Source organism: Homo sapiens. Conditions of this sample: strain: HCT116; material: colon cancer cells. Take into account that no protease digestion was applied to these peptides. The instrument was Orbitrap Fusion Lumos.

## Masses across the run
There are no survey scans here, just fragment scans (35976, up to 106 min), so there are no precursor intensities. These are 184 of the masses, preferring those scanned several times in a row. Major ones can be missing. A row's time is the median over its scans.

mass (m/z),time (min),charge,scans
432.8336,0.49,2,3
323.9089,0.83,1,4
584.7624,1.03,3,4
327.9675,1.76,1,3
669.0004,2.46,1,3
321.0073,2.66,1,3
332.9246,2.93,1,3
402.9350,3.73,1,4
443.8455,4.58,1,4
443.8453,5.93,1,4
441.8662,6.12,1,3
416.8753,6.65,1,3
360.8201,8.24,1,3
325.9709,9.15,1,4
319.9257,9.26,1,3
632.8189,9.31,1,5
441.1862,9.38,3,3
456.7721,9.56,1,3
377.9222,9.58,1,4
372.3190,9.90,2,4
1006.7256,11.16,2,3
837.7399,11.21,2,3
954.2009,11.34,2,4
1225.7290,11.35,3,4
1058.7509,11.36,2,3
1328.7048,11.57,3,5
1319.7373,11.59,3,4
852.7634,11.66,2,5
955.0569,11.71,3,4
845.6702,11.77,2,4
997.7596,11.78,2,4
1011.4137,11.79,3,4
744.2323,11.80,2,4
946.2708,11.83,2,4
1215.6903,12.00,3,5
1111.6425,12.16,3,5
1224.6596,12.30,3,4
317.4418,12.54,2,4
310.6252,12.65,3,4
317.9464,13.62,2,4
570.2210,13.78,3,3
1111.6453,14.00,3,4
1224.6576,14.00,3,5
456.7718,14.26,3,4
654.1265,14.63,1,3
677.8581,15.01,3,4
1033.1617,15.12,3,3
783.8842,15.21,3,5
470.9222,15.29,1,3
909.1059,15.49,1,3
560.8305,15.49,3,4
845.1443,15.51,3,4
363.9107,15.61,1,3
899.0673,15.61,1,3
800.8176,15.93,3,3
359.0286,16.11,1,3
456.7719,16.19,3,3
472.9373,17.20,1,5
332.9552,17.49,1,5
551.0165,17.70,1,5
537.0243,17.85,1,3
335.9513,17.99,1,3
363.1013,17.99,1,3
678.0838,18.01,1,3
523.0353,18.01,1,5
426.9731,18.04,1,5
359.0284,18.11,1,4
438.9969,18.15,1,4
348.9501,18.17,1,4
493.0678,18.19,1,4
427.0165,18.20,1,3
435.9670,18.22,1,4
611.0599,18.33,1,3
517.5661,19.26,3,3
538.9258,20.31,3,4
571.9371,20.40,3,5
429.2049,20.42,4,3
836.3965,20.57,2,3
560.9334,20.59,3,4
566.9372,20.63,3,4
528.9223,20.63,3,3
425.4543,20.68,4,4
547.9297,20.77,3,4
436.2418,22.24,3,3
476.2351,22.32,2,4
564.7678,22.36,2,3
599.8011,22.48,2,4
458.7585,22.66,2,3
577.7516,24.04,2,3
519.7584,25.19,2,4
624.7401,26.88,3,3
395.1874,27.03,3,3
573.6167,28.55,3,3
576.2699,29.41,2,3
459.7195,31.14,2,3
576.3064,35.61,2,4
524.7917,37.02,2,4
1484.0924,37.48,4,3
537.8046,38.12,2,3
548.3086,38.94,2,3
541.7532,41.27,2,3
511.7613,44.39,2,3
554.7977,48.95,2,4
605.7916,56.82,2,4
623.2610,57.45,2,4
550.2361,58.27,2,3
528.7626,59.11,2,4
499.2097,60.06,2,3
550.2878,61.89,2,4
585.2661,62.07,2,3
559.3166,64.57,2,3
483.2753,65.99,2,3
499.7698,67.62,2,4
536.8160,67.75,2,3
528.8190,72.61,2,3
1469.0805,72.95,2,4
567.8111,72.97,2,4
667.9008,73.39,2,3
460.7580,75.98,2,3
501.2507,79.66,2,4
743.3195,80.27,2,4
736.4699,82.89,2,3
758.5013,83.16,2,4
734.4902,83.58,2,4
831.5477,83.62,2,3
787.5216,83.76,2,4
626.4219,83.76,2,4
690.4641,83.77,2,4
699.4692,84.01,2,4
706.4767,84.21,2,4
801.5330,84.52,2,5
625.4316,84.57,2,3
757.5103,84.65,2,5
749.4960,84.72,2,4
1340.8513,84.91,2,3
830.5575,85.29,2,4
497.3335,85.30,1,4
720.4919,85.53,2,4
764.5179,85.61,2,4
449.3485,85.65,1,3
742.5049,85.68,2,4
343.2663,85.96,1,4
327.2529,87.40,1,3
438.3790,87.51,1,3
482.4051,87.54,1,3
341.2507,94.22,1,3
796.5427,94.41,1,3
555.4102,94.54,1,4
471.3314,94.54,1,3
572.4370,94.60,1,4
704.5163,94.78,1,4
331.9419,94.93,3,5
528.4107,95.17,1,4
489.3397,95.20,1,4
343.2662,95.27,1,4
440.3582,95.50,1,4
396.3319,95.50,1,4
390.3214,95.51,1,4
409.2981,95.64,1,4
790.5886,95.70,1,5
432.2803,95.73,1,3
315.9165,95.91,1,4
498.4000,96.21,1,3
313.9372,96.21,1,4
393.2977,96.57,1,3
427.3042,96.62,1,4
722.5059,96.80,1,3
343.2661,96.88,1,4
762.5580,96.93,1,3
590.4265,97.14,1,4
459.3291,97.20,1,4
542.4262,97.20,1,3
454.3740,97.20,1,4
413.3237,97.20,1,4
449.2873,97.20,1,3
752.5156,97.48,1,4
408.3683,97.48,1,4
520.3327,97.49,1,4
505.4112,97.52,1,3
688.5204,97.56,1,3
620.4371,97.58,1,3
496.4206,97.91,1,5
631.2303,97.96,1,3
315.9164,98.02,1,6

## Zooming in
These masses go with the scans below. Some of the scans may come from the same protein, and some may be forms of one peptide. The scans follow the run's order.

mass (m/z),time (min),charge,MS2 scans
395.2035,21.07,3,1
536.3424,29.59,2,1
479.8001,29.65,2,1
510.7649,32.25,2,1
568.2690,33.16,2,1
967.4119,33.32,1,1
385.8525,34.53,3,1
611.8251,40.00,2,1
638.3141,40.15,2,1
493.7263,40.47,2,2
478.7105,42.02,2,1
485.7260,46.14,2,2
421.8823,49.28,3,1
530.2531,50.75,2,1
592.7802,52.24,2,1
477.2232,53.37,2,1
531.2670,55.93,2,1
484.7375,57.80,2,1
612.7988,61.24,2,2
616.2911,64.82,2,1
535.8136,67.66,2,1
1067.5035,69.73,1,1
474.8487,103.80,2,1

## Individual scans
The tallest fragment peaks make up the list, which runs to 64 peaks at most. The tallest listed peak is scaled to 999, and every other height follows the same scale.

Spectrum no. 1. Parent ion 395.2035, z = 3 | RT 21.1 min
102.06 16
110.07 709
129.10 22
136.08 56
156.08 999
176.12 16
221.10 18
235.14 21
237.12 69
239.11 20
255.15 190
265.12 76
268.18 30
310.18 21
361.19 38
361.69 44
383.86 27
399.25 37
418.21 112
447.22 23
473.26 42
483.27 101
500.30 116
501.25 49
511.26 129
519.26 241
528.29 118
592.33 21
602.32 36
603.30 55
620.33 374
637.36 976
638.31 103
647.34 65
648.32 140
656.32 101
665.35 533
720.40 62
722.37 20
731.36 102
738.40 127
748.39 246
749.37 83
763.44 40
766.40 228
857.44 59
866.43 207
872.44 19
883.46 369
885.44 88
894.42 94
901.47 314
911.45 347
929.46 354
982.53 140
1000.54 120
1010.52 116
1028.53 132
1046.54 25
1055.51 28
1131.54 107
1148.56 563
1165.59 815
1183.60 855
Best hit: KRNEHTYVH (very strong, 99%)
Interpreted peaks: 102.06 [immonium E]; 110.07 [immonium H]; 136.08 [immonium Y]; 156.08 [y1]; 221.10 [int(HT-H2O)]; 237.12 [int(TY-CO)]; 239.11 [int(HT)]; 255.15 [y2]; 265.12 [int(TY)]; 268.18 [b2-NH3]; 399.25 [b3]; 418.21 [y3]; 500.30 [a4]; 501.25 [y4-H2O]; 511.26 [b4-NH3]; 519.26 [y4]; 528.29 [b4]; 637.36 [a5]; 638.31 [y5-H2O]; 647.34 [b5-H2O]; 648.32 [b5-NH3]; 656.32 [y5]; 665.35 [b5]; 738.40 [a6]; 748.39 [b6-H2O]; 749.37 [b6-NH3]; 766.40 [b6]; 901.47 [a7]; 911.45 [b7-H2O]; 929.46 [b7]; 1000.54 [a8]; 1010.52 [b8-H2O]; 1028.53 [b8]; 1055.51 [y8]; 1183.60 [prec]

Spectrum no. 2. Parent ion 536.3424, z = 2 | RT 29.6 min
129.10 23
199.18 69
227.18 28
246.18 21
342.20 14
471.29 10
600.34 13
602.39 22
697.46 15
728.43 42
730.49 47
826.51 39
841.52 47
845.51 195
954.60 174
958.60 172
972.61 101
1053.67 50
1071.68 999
Best hit: ILDKKVEKV (very strong, 99%)
Interpreted peaks: 199.18 [a2]; 227.18 [b2]; 246.18 [y2]; 342.20 [b3]; 471.29 [int(DKKV)]; 602.39 [y5]; 697.46 [b6]; 730.49 [y6]; 826.51 [b7]; 845.51 [y7]; 954.60 [b8]; 958.60 [y8]; 1071.68 [prec]

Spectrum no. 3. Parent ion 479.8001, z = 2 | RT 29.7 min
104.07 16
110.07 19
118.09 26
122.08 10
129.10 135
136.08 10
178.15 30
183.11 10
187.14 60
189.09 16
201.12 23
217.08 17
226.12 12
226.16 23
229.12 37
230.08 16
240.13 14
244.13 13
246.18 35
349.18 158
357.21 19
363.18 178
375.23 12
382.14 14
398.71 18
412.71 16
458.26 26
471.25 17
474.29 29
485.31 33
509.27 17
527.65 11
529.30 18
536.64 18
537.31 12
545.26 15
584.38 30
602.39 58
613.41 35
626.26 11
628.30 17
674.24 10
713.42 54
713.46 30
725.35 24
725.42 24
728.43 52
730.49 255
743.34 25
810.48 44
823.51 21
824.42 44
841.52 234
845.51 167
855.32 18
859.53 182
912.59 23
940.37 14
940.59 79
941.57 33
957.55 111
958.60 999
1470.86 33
Compared with scan 2, this peptide measures about 113.08 Da lighter. The peaks in common include scan 2's y2, y5, y6 and y7. Moved by the same mass: scan 2's b3 to 229.12 (b2 here), b6 to 584.38 (b5 here), b7 to 713.42 (b6 here), b8 to 841.52 (b7 here).
Best hit: LDKKVEKV (very strong, 99%)
Interpreted peaks: 118.09 [y1]; 201.12 [a2]; 229.12 [b2]; 246.18 [y2]; 357.21 [b3]; 375.23 [y3]; 474.29 [y4]; 485.31 [b4]; 584.38 [b5]; 602.39 [y5]; 713.42 [b6]; 713.46 [y6-NH3]; 730.49 [y6]; 823.51 [b7-H2O]; 841.52 [b7]; 845.51 [y7]; 958.60 [prec]

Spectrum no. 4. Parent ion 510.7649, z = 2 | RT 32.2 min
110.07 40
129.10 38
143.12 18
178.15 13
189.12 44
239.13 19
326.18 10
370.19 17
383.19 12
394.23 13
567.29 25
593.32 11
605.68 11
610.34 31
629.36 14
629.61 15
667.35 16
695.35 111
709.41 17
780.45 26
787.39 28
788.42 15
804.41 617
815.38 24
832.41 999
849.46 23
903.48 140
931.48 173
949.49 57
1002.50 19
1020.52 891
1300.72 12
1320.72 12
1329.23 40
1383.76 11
Best hit: [Gln->pyro-Glu]-QEAVRQHVA (very strong, 99%)
Interpreted peaks: 110.07 [immonium H]; 189.12 [y2]; 326.18 [y3]; 567.29 [b5]; 593.32 [y5-NH3]; 610.34 [y5]; 667.35 [a6]; 695.35 [b6]; 709.41 [y6]; 780.45 [y7]; 804.41 [a7]; 815.38 [b7-NH3]; 832.41 [b7]; 903.48 [a8]; 931.48 [b8]; 1020.52 [prec]

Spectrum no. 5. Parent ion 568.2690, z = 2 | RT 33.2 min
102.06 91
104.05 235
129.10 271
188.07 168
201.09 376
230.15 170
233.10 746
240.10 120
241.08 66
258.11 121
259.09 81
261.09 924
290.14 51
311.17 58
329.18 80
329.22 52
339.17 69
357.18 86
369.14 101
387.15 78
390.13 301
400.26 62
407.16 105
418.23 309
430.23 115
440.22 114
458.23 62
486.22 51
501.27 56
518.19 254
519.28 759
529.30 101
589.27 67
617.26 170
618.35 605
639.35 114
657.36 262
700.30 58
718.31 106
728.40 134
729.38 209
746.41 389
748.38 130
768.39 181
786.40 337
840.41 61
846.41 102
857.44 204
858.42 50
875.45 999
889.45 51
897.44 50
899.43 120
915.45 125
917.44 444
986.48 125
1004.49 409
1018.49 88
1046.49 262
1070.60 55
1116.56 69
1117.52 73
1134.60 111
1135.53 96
Best hit: MEEQVTKAEA (very strong, 99%)
Interpreted peaks: 102.06 [immonium E]; 104.05 [immonium M]; 201.09 [y2-H2O]; 230.15 [int(TK)]; 233.10 [a2]; 240.10 [int(EQ-H2O)]; 241.08 [int(EE-H2O)]; 258.11 [int(EQ)]; 259.09 [int(EE)]; 261.09 [b2]; 290.14 [y3]; 311.17 [int(QVT-H2O)]; 329.18 [int(QVT)]; 329.22 [int(VTK)]; 339.17 [int(EQV-H2O)]; 357.18 [int(EQV)]; 369.14 [int(EEQ-H2O)]; 387.15 [int(EEQ)]; 390.13 [b3]; 400.26 [int(VTKA)]; 418.23 [y4]; 430.23 [int(TKAE)]; 458.23 [int(EQVT)]; 486.22 [int(EEQV)]; 501.27 [y5-H2O]; 518.19 [b4]; 519.28 [y5]; 589.27 [a5]; 617.26 [b5]; 618.35 [y6]; 700.30 [b6-H2O]; 718.31 [b6]; 728.40 [y7-H2O]; 729.38 [y7-NH3]; 746.41 [y7]; 846.41 [b7]; 857.44 [y8-H2O]; 858.42 [y8-NH3]; 875.45 [y8]; 889.45 [a8]; 899.43 [b8-H2O]; 917.44 [b8]; 986.48 [y9-H2O]; 1004.49 [y9]; 1018.49 [a9]; 1046.49 [b9]; 1135.53 [prec]

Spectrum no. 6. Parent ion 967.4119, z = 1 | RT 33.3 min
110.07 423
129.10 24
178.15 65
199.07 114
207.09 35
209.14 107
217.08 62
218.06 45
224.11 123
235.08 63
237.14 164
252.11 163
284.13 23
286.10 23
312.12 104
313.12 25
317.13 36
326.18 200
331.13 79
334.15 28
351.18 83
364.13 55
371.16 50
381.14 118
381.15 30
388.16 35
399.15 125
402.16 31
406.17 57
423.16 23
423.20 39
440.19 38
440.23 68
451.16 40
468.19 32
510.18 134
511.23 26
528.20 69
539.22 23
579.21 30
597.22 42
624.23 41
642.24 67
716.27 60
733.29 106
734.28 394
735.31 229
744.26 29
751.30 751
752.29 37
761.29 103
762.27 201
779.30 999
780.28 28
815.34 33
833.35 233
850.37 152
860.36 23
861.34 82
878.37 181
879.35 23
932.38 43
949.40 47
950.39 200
Best hit: [Gln->pyro-Glu]-QEASENHVA (very strong, 99%)
Interpreted peaks: 110.07 [immonium H]; 199.07 [int(SE-H2O)]; 209.14 [int(HV-CO)]; 217.08 [int(SE)]; 224.11 [int(NH-CO)]; 237.14 [int(HV)]; 252.11 [int(NH)]; 284.13 [a3]; 312.12 [b3]; 313.12 [int(SEN-H2O)]; 326.18 [y3]; 331.13 [int(SEN)]; 351.18 [int(NHV)]; 371.16 [a4]; 381.14 [b4-H2O]; 381.15 [int(ENH)]; 399.15 [b4]; 402.16 [int(ASEN)]; 423.20 [y4-NH3]; 440.23 [y4]; 468.19 [int(SENH)]; 510.18 [b5-H2O]; 528.20 [b5]; 624.23 [b6-H2O]; 642.24 [b6]; 751.30 [a7]; 761.29 [b7-H2O]; 762.27 [b7-NH3]; 779.30 [b7]; 850.37 [a8]; 860.36 [b8-H2O]; 861.34 [b8-NH3]; 878.37 [b8]; 949.40 [prec-H2O]; 950.39 [prec-NH3]

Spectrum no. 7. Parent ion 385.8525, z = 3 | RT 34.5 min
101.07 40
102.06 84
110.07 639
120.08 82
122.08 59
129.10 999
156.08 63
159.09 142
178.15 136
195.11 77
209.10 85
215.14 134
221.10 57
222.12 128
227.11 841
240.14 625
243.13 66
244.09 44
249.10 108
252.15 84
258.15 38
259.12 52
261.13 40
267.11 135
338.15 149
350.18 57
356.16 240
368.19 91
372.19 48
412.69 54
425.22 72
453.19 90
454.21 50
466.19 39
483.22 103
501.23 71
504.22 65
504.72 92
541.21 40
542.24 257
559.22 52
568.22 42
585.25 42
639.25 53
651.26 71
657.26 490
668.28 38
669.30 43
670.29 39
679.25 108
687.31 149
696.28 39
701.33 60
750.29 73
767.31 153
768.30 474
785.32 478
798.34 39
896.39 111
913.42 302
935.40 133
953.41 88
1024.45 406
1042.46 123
Best hit: LEKQDWEHA (very strong, 99%)
Interpreted peaks: 101.07 [immonium Q]; 102.06 [immonium E]; 110.07 [immonium H]; 159.09 [immonium W]; 209.10 [y2-H2O]; 215.14 [a2]; 227.11 [y2]; 240.14 [int(EK-H2O)]; 243.13 [b2]; 244.09 [int(QD)]; 249.10 [int(EH-H2O)]; 258.15 [int(EK)]; 267.11 [int(EH)]; 338.15 [y3-H2O]; 356.16 [y3]; 372.19 [int(KQD)]; 453.19 [int(WEH)]; 501.23 [int(EKQD)]; 542.24 [y4]; 559.22 [int(QDWE)]; 568.22 [int(DWEH)]; 639.25 [y5-H2O]; 657.26 [y5]; 767.31 [y6-H2O]; 768.30 [y6-NH3]; 785.32 [y6]; 896.39 [y7-NH3]; 913.42 [y7]; 1024.45 [y8-H2O]; 1042.46 [y8]

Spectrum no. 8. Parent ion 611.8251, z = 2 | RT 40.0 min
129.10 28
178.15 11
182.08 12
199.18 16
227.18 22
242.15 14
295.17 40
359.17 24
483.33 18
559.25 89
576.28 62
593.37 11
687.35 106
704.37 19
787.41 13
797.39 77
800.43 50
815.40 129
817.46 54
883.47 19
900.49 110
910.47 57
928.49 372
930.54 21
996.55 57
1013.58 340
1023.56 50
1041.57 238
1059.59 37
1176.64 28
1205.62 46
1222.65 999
Best hit: RSDAEKQLLY (very strong, 99%)
Interpreted peaks: 182.08 [y1]; 295.17 [y2]; 359.17 [b3]; 483.33 [int(KQLL)]; 559.25 [b5]; 687.35 [b6]; 787.41 [a7]; 797.39 [b7-H2O]; 815.40 [b7]; 900.49 [a8]; 910.47 [b8-H2O]; 928.49 [b8]; 1013.58 [a9]; 1023.56 [b9-H2O]; 1041.57 [b9]; 1222.65 [prec]

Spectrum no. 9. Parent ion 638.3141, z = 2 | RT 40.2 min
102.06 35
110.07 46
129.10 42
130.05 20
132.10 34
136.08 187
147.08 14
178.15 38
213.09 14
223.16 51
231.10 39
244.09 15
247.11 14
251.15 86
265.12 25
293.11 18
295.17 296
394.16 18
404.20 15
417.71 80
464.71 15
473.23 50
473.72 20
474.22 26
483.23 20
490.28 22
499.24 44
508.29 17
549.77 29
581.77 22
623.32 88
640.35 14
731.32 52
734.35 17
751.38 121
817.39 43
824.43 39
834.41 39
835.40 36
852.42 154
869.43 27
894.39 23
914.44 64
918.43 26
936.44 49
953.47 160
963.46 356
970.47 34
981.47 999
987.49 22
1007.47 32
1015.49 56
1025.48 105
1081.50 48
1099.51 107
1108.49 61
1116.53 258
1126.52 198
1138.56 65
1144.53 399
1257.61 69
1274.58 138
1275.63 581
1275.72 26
Best hit: HLKEDQTEYL (very strong, 99%)
Interpreted peaks: 102.06 [immonium E]; 110.07 [immonium H]; 132.10 [y1]; 136.08 [immonium Y]; 213.09 [int(TE-H2O)]; 223.16 [a2]; 231.10 [int(TE)]; 244.09 [int(DQ)]; 251.15 [b2]; 265.12 [int(EY-CO)]; 293.11 [int(EY)]; 295.17 [y2]; 394.16 [int(TEY)]; 417.71 [b7-H2O++]; 490.28 [b4-H2O]; 508.29 [b4]; 623.32 [b5]; 734.35 [b6-NH3]; 751.38 [b6]; 824.43 [a7]; 834.41 [b7-H2O]; 835.40 [b7-NH3]; 852.42 [b7]; 953.47 [a8]; 963.46 [b8-H2O]; 981.47 [b8]; 1007.47 [y8-H2O]; 1025.48 [y8]; 1116.53 [a9]; 1126.52 [b9-H2O]; 1138.56 [y9]; 1144.53 [b9]; 1275.63 [prec]

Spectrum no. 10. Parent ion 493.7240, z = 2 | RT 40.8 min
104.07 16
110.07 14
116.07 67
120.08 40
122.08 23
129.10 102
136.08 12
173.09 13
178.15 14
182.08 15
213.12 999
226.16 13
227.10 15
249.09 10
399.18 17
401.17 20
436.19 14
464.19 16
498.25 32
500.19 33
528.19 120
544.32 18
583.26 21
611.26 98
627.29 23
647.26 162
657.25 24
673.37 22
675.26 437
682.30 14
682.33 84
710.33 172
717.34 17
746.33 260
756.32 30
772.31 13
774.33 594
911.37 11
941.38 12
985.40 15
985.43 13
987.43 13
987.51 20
Best hit: M[Oxidation]EGGHFVPP (very strong, 98%)
Interpreted peaks: 110.07 [immonium H]; 116.07 [y1]; 120.08 [immonium F]; 213.12 [y2]; 249.09 [a2]; 399.18 [int(GGHF)]; 436.19 [b8++]; 464.19 [b5-CH4SO]; 500.19 [a5]; 528.19 [b5]; 611.26 [b6-CH4SO]; 647.26 [a6]; 657.25 [b6-H2O]; 675.26 [b6]; 710.33 [b7-CH4SO]; 746.33 [a7]; 756.32 [b7-H2O]; 774.33 [b7]

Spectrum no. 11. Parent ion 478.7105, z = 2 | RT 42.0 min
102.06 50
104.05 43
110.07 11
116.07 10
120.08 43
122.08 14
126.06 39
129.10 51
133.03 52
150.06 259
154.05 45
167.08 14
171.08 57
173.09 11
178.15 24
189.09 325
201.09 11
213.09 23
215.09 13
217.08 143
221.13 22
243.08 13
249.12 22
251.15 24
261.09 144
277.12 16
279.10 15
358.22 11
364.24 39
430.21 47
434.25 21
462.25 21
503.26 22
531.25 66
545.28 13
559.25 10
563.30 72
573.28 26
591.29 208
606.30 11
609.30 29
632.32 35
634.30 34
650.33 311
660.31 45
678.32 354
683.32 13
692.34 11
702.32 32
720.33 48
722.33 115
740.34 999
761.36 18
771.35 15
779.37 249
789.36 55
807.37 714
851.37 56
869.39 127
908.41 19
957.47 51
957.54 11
Best hit: SEGRTFEM (very strong, 99%)
Interpreted peaks: 102.06 [immonium E]; 104.05 [immonium M]; 120.08 [immonium F]; 150.06 [y1]; 189.09 [a2]; 217.08 [b2]; 221.13 [int(TF-CO)]; 249.12 [int(TF)]; 261.09 [y2-H2O]; 277.12 [int(FE)]; 279.10 [y2]; 430.21 [b4]; 462.25 [int(GRTF)]; 503.26 [a5]; 531.25 [b5]; 650.33 [a6]; 660.31 [b6-H2O]; 678.32 [b6]; 683.32 [y5]; 722.33 [y6-H2O]; 740.34 [y6]; 779.37 [a7]; 789.36 [b7-H2O]; 807.37 [b7]; 851.37 [y7-H2O]; 869.39 [y7]

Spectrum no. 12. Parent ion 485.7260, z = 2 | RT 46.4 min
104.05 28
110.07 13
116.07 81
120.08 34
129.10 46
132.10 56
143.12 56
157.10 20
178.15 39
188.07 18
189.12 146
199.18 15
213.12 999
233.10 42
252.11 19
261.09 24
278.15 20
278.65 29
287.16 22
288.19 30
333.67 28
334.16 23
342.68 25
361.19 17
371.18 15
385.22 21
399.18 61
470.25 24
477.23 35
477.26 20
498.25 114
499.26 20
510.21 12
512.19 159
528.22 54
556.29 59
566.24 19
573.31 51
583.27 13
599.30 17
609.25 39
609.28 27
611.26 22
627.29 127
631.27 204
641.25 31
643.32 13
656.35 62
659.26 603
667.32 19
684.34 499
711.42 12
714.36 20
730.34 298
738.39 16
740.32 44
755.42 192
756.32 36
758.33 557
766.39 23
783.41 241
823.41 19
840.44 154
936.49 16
Compared with scan 10, the neutral mass is about 16.00 Da lighter. Recurring here: scan 10's y1 and y2. Shifted by that mass: that scan's b5 to 512.19, b6 to 659.26, b7 to 758.33.
Best hit: MEGGHFVPP (very strong, 98%)
Interpreted peaks: 104.05 [immonium M]; 110.07 [immonium H]; 116.07 [y1]; 120.08 [immonium F]; 213.12 [y2]; 233.10 [a2]; 252.11 [int(GGH)]; 261.09 [b2]; 399.18 [int(GGHF)]; 512.19 [b5]; 631.27 [a6]; 641.25 [b6-H2O]; 659.26 [b6]; 730.34 [a7]; 740.32 [b7-H2O]; 758.33 [b7]

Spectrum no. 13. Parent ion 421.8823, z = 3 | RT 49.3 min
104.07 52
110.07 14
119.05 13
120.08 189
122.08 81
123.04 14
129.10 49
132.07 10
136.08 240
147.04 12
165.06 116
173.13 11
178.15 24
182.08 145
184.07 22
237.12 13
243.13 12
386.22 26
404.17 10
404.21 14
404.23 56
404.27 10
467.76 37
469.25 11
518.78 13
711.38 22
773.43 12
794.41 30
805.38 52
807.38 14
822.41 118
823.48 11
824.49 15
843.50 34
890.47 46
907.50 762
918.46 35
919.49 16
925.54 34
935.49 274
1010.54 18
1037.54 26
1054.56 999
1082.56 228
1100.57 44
Best hit: YTMRRGGLFY (strong, 90%)
Interpreted peaks: 120.08 [immonium F]; 136.08 [immonium Y]; 182.08 [y1]; 237.12 [a2]; 794.41 [a7]; 805.38 [b7-NH3]; 822.41 [b7]; 907.50 [a8]; 918.46 [b8-NH3]; 935.49 [b8]; 1054.56 [a9]; 1082.56 [b9]; 1100.57 [y9]

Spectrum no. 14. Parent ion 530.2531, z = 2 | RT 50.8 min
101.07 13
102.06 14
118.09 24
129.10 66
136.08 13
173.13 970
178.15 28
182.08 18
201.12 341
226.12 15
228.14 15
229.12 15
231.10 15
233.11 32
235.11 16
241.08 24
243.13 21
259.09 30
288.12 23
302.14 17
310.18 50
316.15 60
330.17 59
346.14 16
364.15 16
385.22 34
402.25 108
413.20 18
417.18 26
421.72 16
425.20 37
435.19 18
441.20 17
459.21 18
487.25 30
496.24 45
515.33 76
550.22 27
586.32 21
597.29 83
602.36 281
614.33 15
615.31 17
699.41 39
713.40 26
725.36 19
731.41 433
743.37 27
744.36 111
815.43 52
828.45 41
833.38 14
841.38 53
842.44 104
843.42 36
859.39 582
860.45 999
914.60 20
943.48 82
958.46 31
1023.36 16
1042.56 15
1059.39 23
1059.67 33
Best hit: TVDFTADKY (very strong, 99%)
Interpreted peaks: 136.08 [immonium Y]; 173.13 [a2]; 182.08 [y1]; 201.12 [b2]; 288.12 [int(TAD)]; 310.18 [y2]; 316.15 [b3]; 346.14 [int(DFT-H2O)]; 364.15 [int(DFT)]; 425.20 [y3]; 435.19 [int(DFTA)]; 496.24 [y4]; 597.29 [y5]; 744.36 [y6]; 841.38 [y7-H2O]; 859.39 [y7]; 958.46 [y8]
Probable co-eluting peptide: SLEESIRQV (2+), giving 118.09 [y1]; 330.17 [b3]; 402.25 [y3]; 459.21 [b4]; 515.33 [y4]; 602.36 [y5]; 731.41 [y6]; 815.43 [b7]; 860.45 [y7]

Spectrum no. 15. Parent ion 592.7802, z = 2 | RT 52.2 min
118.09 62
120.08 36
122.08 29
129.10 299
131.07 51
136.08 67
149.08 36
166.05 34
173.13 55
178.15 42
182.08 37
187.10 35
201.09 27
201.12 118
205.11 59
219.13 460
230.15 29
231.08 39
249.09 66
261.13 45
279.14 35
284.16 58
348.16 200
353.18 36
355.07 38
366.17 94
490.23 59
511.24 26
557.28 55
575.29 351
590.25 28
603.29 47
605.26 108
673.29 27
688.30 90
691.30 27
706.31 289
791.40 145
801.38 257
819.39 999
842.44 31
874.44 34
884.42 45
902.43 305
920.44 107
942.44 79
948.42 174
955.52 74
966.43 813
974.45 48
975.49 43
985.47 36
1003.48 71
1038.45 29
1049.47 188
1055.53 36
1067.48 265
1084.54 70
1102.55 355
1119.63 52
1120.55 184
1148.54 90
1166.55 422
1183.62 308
Best hit: KTMEDTLM[Oxidation]TV (very strong, 99%)
Interpreted peaks: 118.09 [y1]; 201.12 [y2-H2O]; 219.13 [y2]; 230.15 [b2]; 231.08 [int(M[Oxidation]T-H2O)]; 249.09 [int(M[Oxidation]T)]; 348.16 [y3-H2O]; 366.17 [y3]; 490.23 [b4]; 605.26 [b5]; 688.30 [b6-H2O]; 706.31 [b6]; 791.40 [a7]; 801.38 [b7-H2O]; 819.39 [b7]; 902.43 [b8-CH4SO]; 948.42 [b8-H2O]; 966.43 [b8]; 1003.48 [b9-CH4SO]; 1038.45 [y9-H2O]; 1049.47 [b9-H2O]; 1067.48 [b9]

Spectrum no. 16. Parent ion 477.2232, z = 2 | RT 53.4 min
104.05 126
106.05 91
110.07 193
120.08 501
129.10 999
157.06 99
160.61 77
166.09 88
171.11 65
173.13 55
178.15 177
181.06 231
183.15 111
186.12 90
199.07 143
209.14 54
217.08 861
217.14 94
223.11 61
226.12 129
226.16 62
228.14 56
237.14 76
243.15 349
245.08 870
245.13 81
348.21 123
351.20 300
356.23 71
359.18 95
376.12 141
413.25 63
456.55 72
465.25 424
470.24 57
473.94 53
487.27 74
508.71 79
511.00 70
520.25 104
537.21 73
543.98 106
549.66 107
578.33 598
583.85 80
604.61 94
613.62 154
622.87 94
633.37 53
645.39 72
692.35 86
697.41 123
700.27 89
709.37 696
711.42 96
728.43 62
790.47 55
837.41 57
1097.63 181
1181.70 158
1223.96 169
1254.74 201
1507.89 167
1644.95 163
Best hit: DEMLNKGF (very strong, 99%)
Interpreted peaks: 104.05 [immonium M]; 120.08 [immonium F]; 166.09 [y1]; 186.12 [int(KG)]; 217.08 [a2]; 217.14 [int(ML-CO)]; 223.11 [y2]; 228.14 [int(LN)]; 243.15 [int(NK)]; 245.08 [b2]; 245.13 [int(ML)]; 351.20 [y3]; 356.23 [int(LNK)]; 359.18 [int(MLN)]; 376.12 [b3]; 413.25 [int(LNKG)]; 465.25 [y4]; 487.27 [int(MLNK)]; 578.33 [y5]; 692.35 [y6-NH3]; 709.37 [y6]

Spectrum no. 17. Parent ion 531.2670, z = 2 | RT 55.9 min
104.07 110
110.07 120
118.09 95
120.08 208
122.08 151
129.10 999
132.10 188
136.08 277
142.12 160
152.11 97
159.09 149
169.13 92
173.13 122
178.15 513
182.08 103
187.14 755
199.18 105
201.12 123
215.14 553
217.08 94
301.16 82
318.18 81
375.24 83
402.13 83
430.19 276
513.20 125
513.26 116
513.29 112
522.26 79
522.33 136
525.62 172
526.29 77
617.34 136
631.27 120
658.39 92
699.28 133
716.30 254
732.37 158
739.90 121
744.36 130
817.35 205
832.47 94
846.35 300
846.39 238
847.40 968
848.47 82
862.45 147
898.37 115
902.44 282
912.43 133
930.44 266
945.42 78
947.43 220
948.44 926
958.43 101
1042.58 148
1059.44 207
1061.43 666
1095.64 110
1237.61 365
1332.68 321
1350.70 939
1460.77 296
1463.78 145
Best hit: LTDDGNKWL (very strong, 99%)
Interpreted peaks: 132.10 [y1]; 159.09 [immonium W]; 187.14 [a2]; 215.14 [b2]; 318.18 [y2]; 402.13 [int(DDGN)]; 522.26 [prec-H2O++]; 617.34 [y5]; 732.37 [y6]; 744.36 [b7]; 847.40 [y7]; 902.44 [a8]; 912.43 [b8-H2O]; 930.44 [b8]; 948.44 [y8]

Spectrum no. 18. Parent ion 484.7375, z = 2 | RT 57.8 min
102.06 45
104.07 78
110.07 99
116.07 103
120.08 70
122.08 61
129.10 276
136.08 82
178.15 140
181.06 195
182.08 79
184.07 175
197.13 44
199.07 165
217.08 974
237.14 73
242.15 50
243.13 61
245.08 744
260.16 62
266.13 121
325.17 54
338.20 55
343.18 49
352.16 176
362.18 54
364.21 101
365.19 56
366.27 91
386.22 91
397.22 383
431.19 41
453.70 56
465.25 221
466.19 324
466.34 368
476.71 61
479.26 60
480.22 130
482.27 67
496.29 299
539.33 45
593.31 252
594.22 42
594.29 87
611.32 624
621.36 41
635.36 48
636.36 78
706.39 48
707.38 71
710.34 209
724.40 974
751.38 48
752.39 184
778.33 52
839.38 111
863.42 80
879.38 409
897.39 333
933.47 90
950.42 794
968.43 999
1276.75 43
Best hit: DELDVHQL (very strong, 99%)
Interpreted peaks: 102.06 [immonium E]; 110.07 [immonium H]; 217.08 [a2]; 242.15 [y2-H2O]; 243.13 [y2-NH3]; 245.08 [b2]; 260.16 [y2]; 352.16 [int(DVH)]; 365.19 [int(VHQ)]; 397.22 [y3]; 465.25 [int(LDVH)]; 479.26 [y4-NH3]; 480.22 [int(DVHQ)]; 496.29 [y4]; 593.31 [y5-H2O]; 594.29 [y5-NH3]; 611.32 [y5]; 706.39 [y6-H2O]; 707.38 [y6-NH3]; 724.40 [y6]

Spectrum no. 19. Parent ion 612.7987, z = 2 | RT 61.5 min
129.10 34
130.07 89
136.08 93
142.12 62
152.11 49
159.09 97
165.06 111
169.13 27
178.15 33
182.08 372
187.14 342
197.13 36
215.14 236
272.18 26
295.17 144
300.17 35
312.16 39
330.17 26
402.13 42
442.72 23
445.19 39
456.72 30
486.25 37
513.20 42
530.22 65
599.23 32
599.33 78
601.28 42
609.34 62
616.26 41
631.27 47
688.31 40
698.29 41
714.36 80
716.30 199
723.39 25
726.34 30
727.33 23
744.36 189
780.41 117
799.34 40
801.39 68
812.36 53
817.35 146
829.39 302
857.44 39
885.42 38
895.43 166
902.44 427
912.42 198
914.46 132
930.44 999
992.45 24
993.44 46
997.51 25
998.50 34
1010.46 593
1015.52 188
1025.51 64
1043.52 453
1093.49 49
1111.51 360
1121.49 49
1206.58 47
Compared with scan 17, the neutral mass is about 163.06 Da heavier. The peaks in common include scan 17's b2, b7 and b8. Shifted by that mass: that scan's y1 to 295.17 (y2 here), y5 to 780.41 (y6 here), y6 to 895.43 (y7 here), y7 to 1010.46 (y8 here), y8 to 1111.51 (y9 here).
Best hit: LTDDGNKWLY (very strong, 99%)
Interpreted peaks: 136.08 [immonium Y]; 159.09 [immonium W]; 182.08 [y1]; 187.14 [a2]; 197.13 [b2-H2O]; 215.14 [b2]; 272.18 [int(WL-CO)]; 295.17 [y2]; 300.17 [int(WL)]; 312.16 [b3-H2O]; 330.17 [b3]; 402.13 [int(DDGN)]; 445.19 [b4]; 456.72 [b8-H2O++]; 486.25 [int(GNKW)]; 599.23 [b6-NH3]; 609.34 [y4]; 616.26 [b6]; 723.39 [y5]; 726.34 [b7-H2O]; 727.33 [b7-NH3]; 744.36 [b7]; 780.41 [y6]; 895.43 [y7]; 902.44 [a8]; 912.42 [b8-H2O]; 930.44 [b8]; 992.45 [y8-H2O]; 993.44 [y8-NH3]; 1010.46 [y8]; 1015.52 [a9]; 1025.51 [b9-H2O]; 1043.52 [b9]; 1093.49 [y9-H2O]; 1111.51 [y9]

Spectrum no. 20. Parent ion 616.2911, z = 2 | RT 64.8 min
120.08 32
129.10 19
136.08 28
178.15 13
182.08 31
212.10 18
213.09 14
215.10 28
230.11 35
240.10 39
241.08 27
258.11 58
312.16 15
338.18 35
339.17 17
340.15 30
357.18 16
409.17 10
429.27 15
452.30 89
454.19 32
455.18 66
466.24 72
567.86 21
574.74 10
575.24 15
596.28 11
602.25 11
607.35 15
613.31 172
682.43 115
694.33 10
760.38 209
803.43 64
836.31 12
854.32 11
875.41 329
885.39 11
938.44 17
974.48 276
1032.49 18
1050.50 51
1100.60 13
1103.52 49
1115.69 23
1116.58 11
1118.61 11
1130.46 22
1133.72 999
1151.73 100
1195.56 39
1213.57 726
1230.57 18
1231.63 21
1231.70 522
Best hit: QEVDFFQRY (very strong, 99%)
Interpreted peaks: 120.08 [immonium F]; 136.08 [immonium Y]; 182.08 [y1]; 230.11 [a2]; 240.10 [b2-H2O]; 241.08 [b2-NH3]; 258.11 [b2]; 338.18 [y2]; 339.17 [b3-H2O]; 340.15 [b3-NH3]; 357.18 [b3]; 454.19 [b4-H2O]; 455.18 [b4-NH3]; 466.24 [y3]; 596.28 [y4-NH3]; 602.25 [b5-NH3]; 613.31 [y4]; 760.38 [y5]; 875.41 [y6]; 974.48 [y7]; 1032.49 [b8-H2O]; 1050.50 [b8]; 1103.52 [y8]

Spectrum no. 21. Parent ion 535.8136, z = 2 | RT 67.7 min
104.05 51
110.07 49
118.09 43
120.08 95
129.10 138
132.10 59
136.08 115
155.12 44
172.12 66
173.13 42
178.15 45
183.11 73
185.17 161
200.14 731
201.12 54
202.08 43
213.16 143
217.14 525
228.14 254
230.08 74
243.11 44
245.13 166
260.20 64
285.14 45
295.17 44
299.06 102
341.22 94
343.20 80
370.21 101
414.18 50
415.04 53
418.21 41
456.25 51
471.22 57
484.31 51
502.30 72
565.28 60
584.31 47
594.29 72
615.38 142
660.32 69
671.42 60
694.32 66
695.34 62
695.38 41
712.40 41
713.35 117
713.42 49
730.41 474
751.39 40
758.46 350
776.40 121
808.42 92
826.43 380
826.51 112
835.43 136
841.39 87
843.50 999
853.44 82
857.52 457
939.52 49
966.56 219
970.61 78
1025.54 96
Best hit: NLLDLNQKL (very strong, 99%)
Interpreted peaks: 132.10 [y1]; 200.14 [a2]; 228.14 [b2]; 260.20 [y2]; 341.22 [b3]; 456.25 [b4]; 471.22 [int(DLNQ)]; 502.30 [y4]; 615.38 [y5]; 712.40 [y6-H2O]; 730.41 [y6]; 843.50 [y7]
Probable co-eluting peptide: NDFEFHVY (2+), giving 230.08 [b2]; 418.21 [y3]; 565.28 [y4]; 694.32 [y5]; 841.39 [y6]

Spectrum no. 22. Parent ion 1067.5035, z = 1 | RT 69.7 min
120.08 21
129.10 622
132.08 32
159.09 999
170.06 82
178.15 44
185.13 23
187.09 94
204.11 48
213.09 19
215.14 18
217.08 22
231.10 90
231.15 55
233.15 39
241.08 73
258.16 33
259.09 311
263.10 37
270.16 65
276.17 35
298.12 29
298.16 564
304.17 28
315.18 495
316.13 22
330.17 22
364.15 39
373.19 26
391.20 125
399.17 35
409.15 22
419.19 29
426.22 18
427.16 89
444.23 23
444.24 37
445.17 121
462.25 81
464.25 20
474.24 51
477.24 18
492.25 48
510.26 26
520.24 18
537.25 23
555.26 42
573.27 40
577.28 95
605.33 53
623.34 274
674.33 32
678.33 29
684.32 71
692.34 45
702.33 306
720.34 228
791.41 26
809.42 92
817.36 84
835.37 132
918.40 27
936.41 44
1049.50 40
Best hit: EEWKFDTL (very strong, 99%)
Interpreted peaks: 120.08 [immonium F]; 159.09 [immonium W]; 215.14 [y2-H2O]; 217.08 [int(DT)]; 231.10 [a2]; 233.15 [y2]; 259.09 [b2]; 263.10 [int(FD)]; 276.17 [int(KF)]; 298.12 [int(EW-H2O)]; 315.18 [int(WK)]; 316.13 [int(EW)]; 330.17 [y3-H2O]; 364.15 [int(FDT)]; 391.20 [int(KFD)]; 426.22 [int(EWK-H2O)]; 444.23 [int(EWK)]; 445.17 [b3]; 462.25 [int(WKF)]; 477.24 [y4-H2O]; 492.25 [int(KFDT)]; 555.26 [b4-H2O]; 573.27 [b4]; 577.28 [int(WKFD)]; 605.33 [y5-H2O]; 623.34 [y5]; 692.34 [a5]; 702.33 [b5-H2O]; 720.34 [b5]; 791.41 [y6-H2O]; 809.42 [y6]; 817.36 [b6-H2O]; 835.37 [b6]; 918.40 [b7-H2O]; 936.41 [b7]; 1049.50 [prec-H2O]

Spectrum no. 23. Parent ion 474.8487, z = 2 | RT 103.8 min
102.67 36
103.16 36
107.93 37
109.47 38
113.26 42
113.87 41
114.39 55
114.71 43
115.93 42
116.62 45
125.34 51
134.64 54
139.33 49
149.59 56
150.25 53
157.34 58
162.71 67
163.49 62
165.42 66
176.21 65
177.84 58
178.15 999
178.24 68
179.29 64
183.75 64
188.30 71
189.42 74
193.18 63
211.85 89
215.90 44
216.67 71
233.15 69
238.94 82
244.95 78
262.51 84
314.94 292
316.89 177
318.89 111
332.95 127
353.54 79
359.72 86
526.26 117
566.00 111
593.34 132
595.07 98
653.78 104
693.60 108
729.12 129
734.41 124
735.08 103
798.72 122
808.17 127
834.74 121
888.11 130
Best hit: no peptide assigned

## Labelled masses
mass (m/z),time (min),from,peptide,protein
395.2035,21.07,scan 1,KRNEHTYVH,AARS1
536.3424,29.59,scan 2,ILDKKVEKV,HSP90AB1 (or a close relative)
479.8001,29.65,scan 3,LDKKVEKV,HSP90AB1 (or a close relative)
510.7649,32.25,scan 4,[Gln->pyro-Glu]-QEAVRQHVA,BLTP2
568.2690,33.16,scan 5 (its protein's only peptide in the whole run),MEEQVTKAEA,BLOC1S4 (rests on one peptide)
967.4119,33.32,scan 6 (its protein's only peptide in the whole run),[Gln->pyro-Glu]-QEASENHVA,POP1 (rests on one peptide)
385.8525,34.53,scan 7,LEKQDWEHA,STAT1
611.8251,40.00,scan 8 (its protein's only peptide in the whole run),RSDAEKQLLY,FRK (rests on one peptide)
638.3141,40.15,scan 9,HLKEDQTEYL,HSP90AB1 (or a close relative)
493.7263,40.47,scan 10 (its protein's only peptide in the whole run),M[Oxidation]EGGHFVPP,TNKS1BP1 (rests on one peptide)
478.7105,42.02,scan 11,SEGRTFEM,FLNB
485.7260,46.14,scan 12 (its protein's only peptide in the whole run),MEGGHFVPP,TNKS1BP1 (rests on one peptide)
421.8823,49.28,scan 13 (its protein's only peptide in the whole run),YTMRRGGLFY,EMP3 (rests on one peptide)
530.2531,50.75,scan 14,TVDFTADKY,UTP15
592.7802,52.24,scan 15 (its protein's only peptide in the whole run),KTMEDTLM[Oxidation]TV,ARFIP2 (rests on one peptide)
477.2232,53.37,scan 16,DEMLNKGF,EIF4A3
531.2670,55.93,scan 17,LTDDGNKWL,PSMD2
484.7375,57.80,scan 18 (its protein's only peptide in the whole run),DELDVHQL,MACC1 (rests on one peptide)
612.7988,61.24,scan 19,LTDDGNKWLY,PSMD2
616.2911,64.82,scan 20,QEVDFFQRY,INTS4
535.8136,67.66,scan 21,NLLDLNQKL,BLTP2
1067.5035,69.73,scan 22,EEWKFDTL,EIF4A3
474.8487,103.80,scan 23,no label,-

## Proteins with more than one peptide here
- Scans 2, 3 and 9: 3 peptides of Heat shock protein HSP 90-beta (HSP90AB1, P08238). These scans cover residues 184-193 and 570-578 of its 724 residues. Each could also come from a close relative.
- Scans 4 and 21: 2 peptides of Bridge-like lipid transfer protein family member 2 (BLTP2, Q14667). These scans cover residues 1818-1826 and 1850-1858 of its 2235 residues.
- Scans 16 and 22: 2 peptides of Eukaryotic initiation factor 4A-III (EIF4A3, P38919). These scans cover residues 190-197 and 261-268 of its 411 residues.
- Scans 17 and 19: 2 peptides of 26S proteasome non-ATPase regulatory subunit 2 (PSMD2, Q13200). These scans cover residues 391-400 of its 908 residues.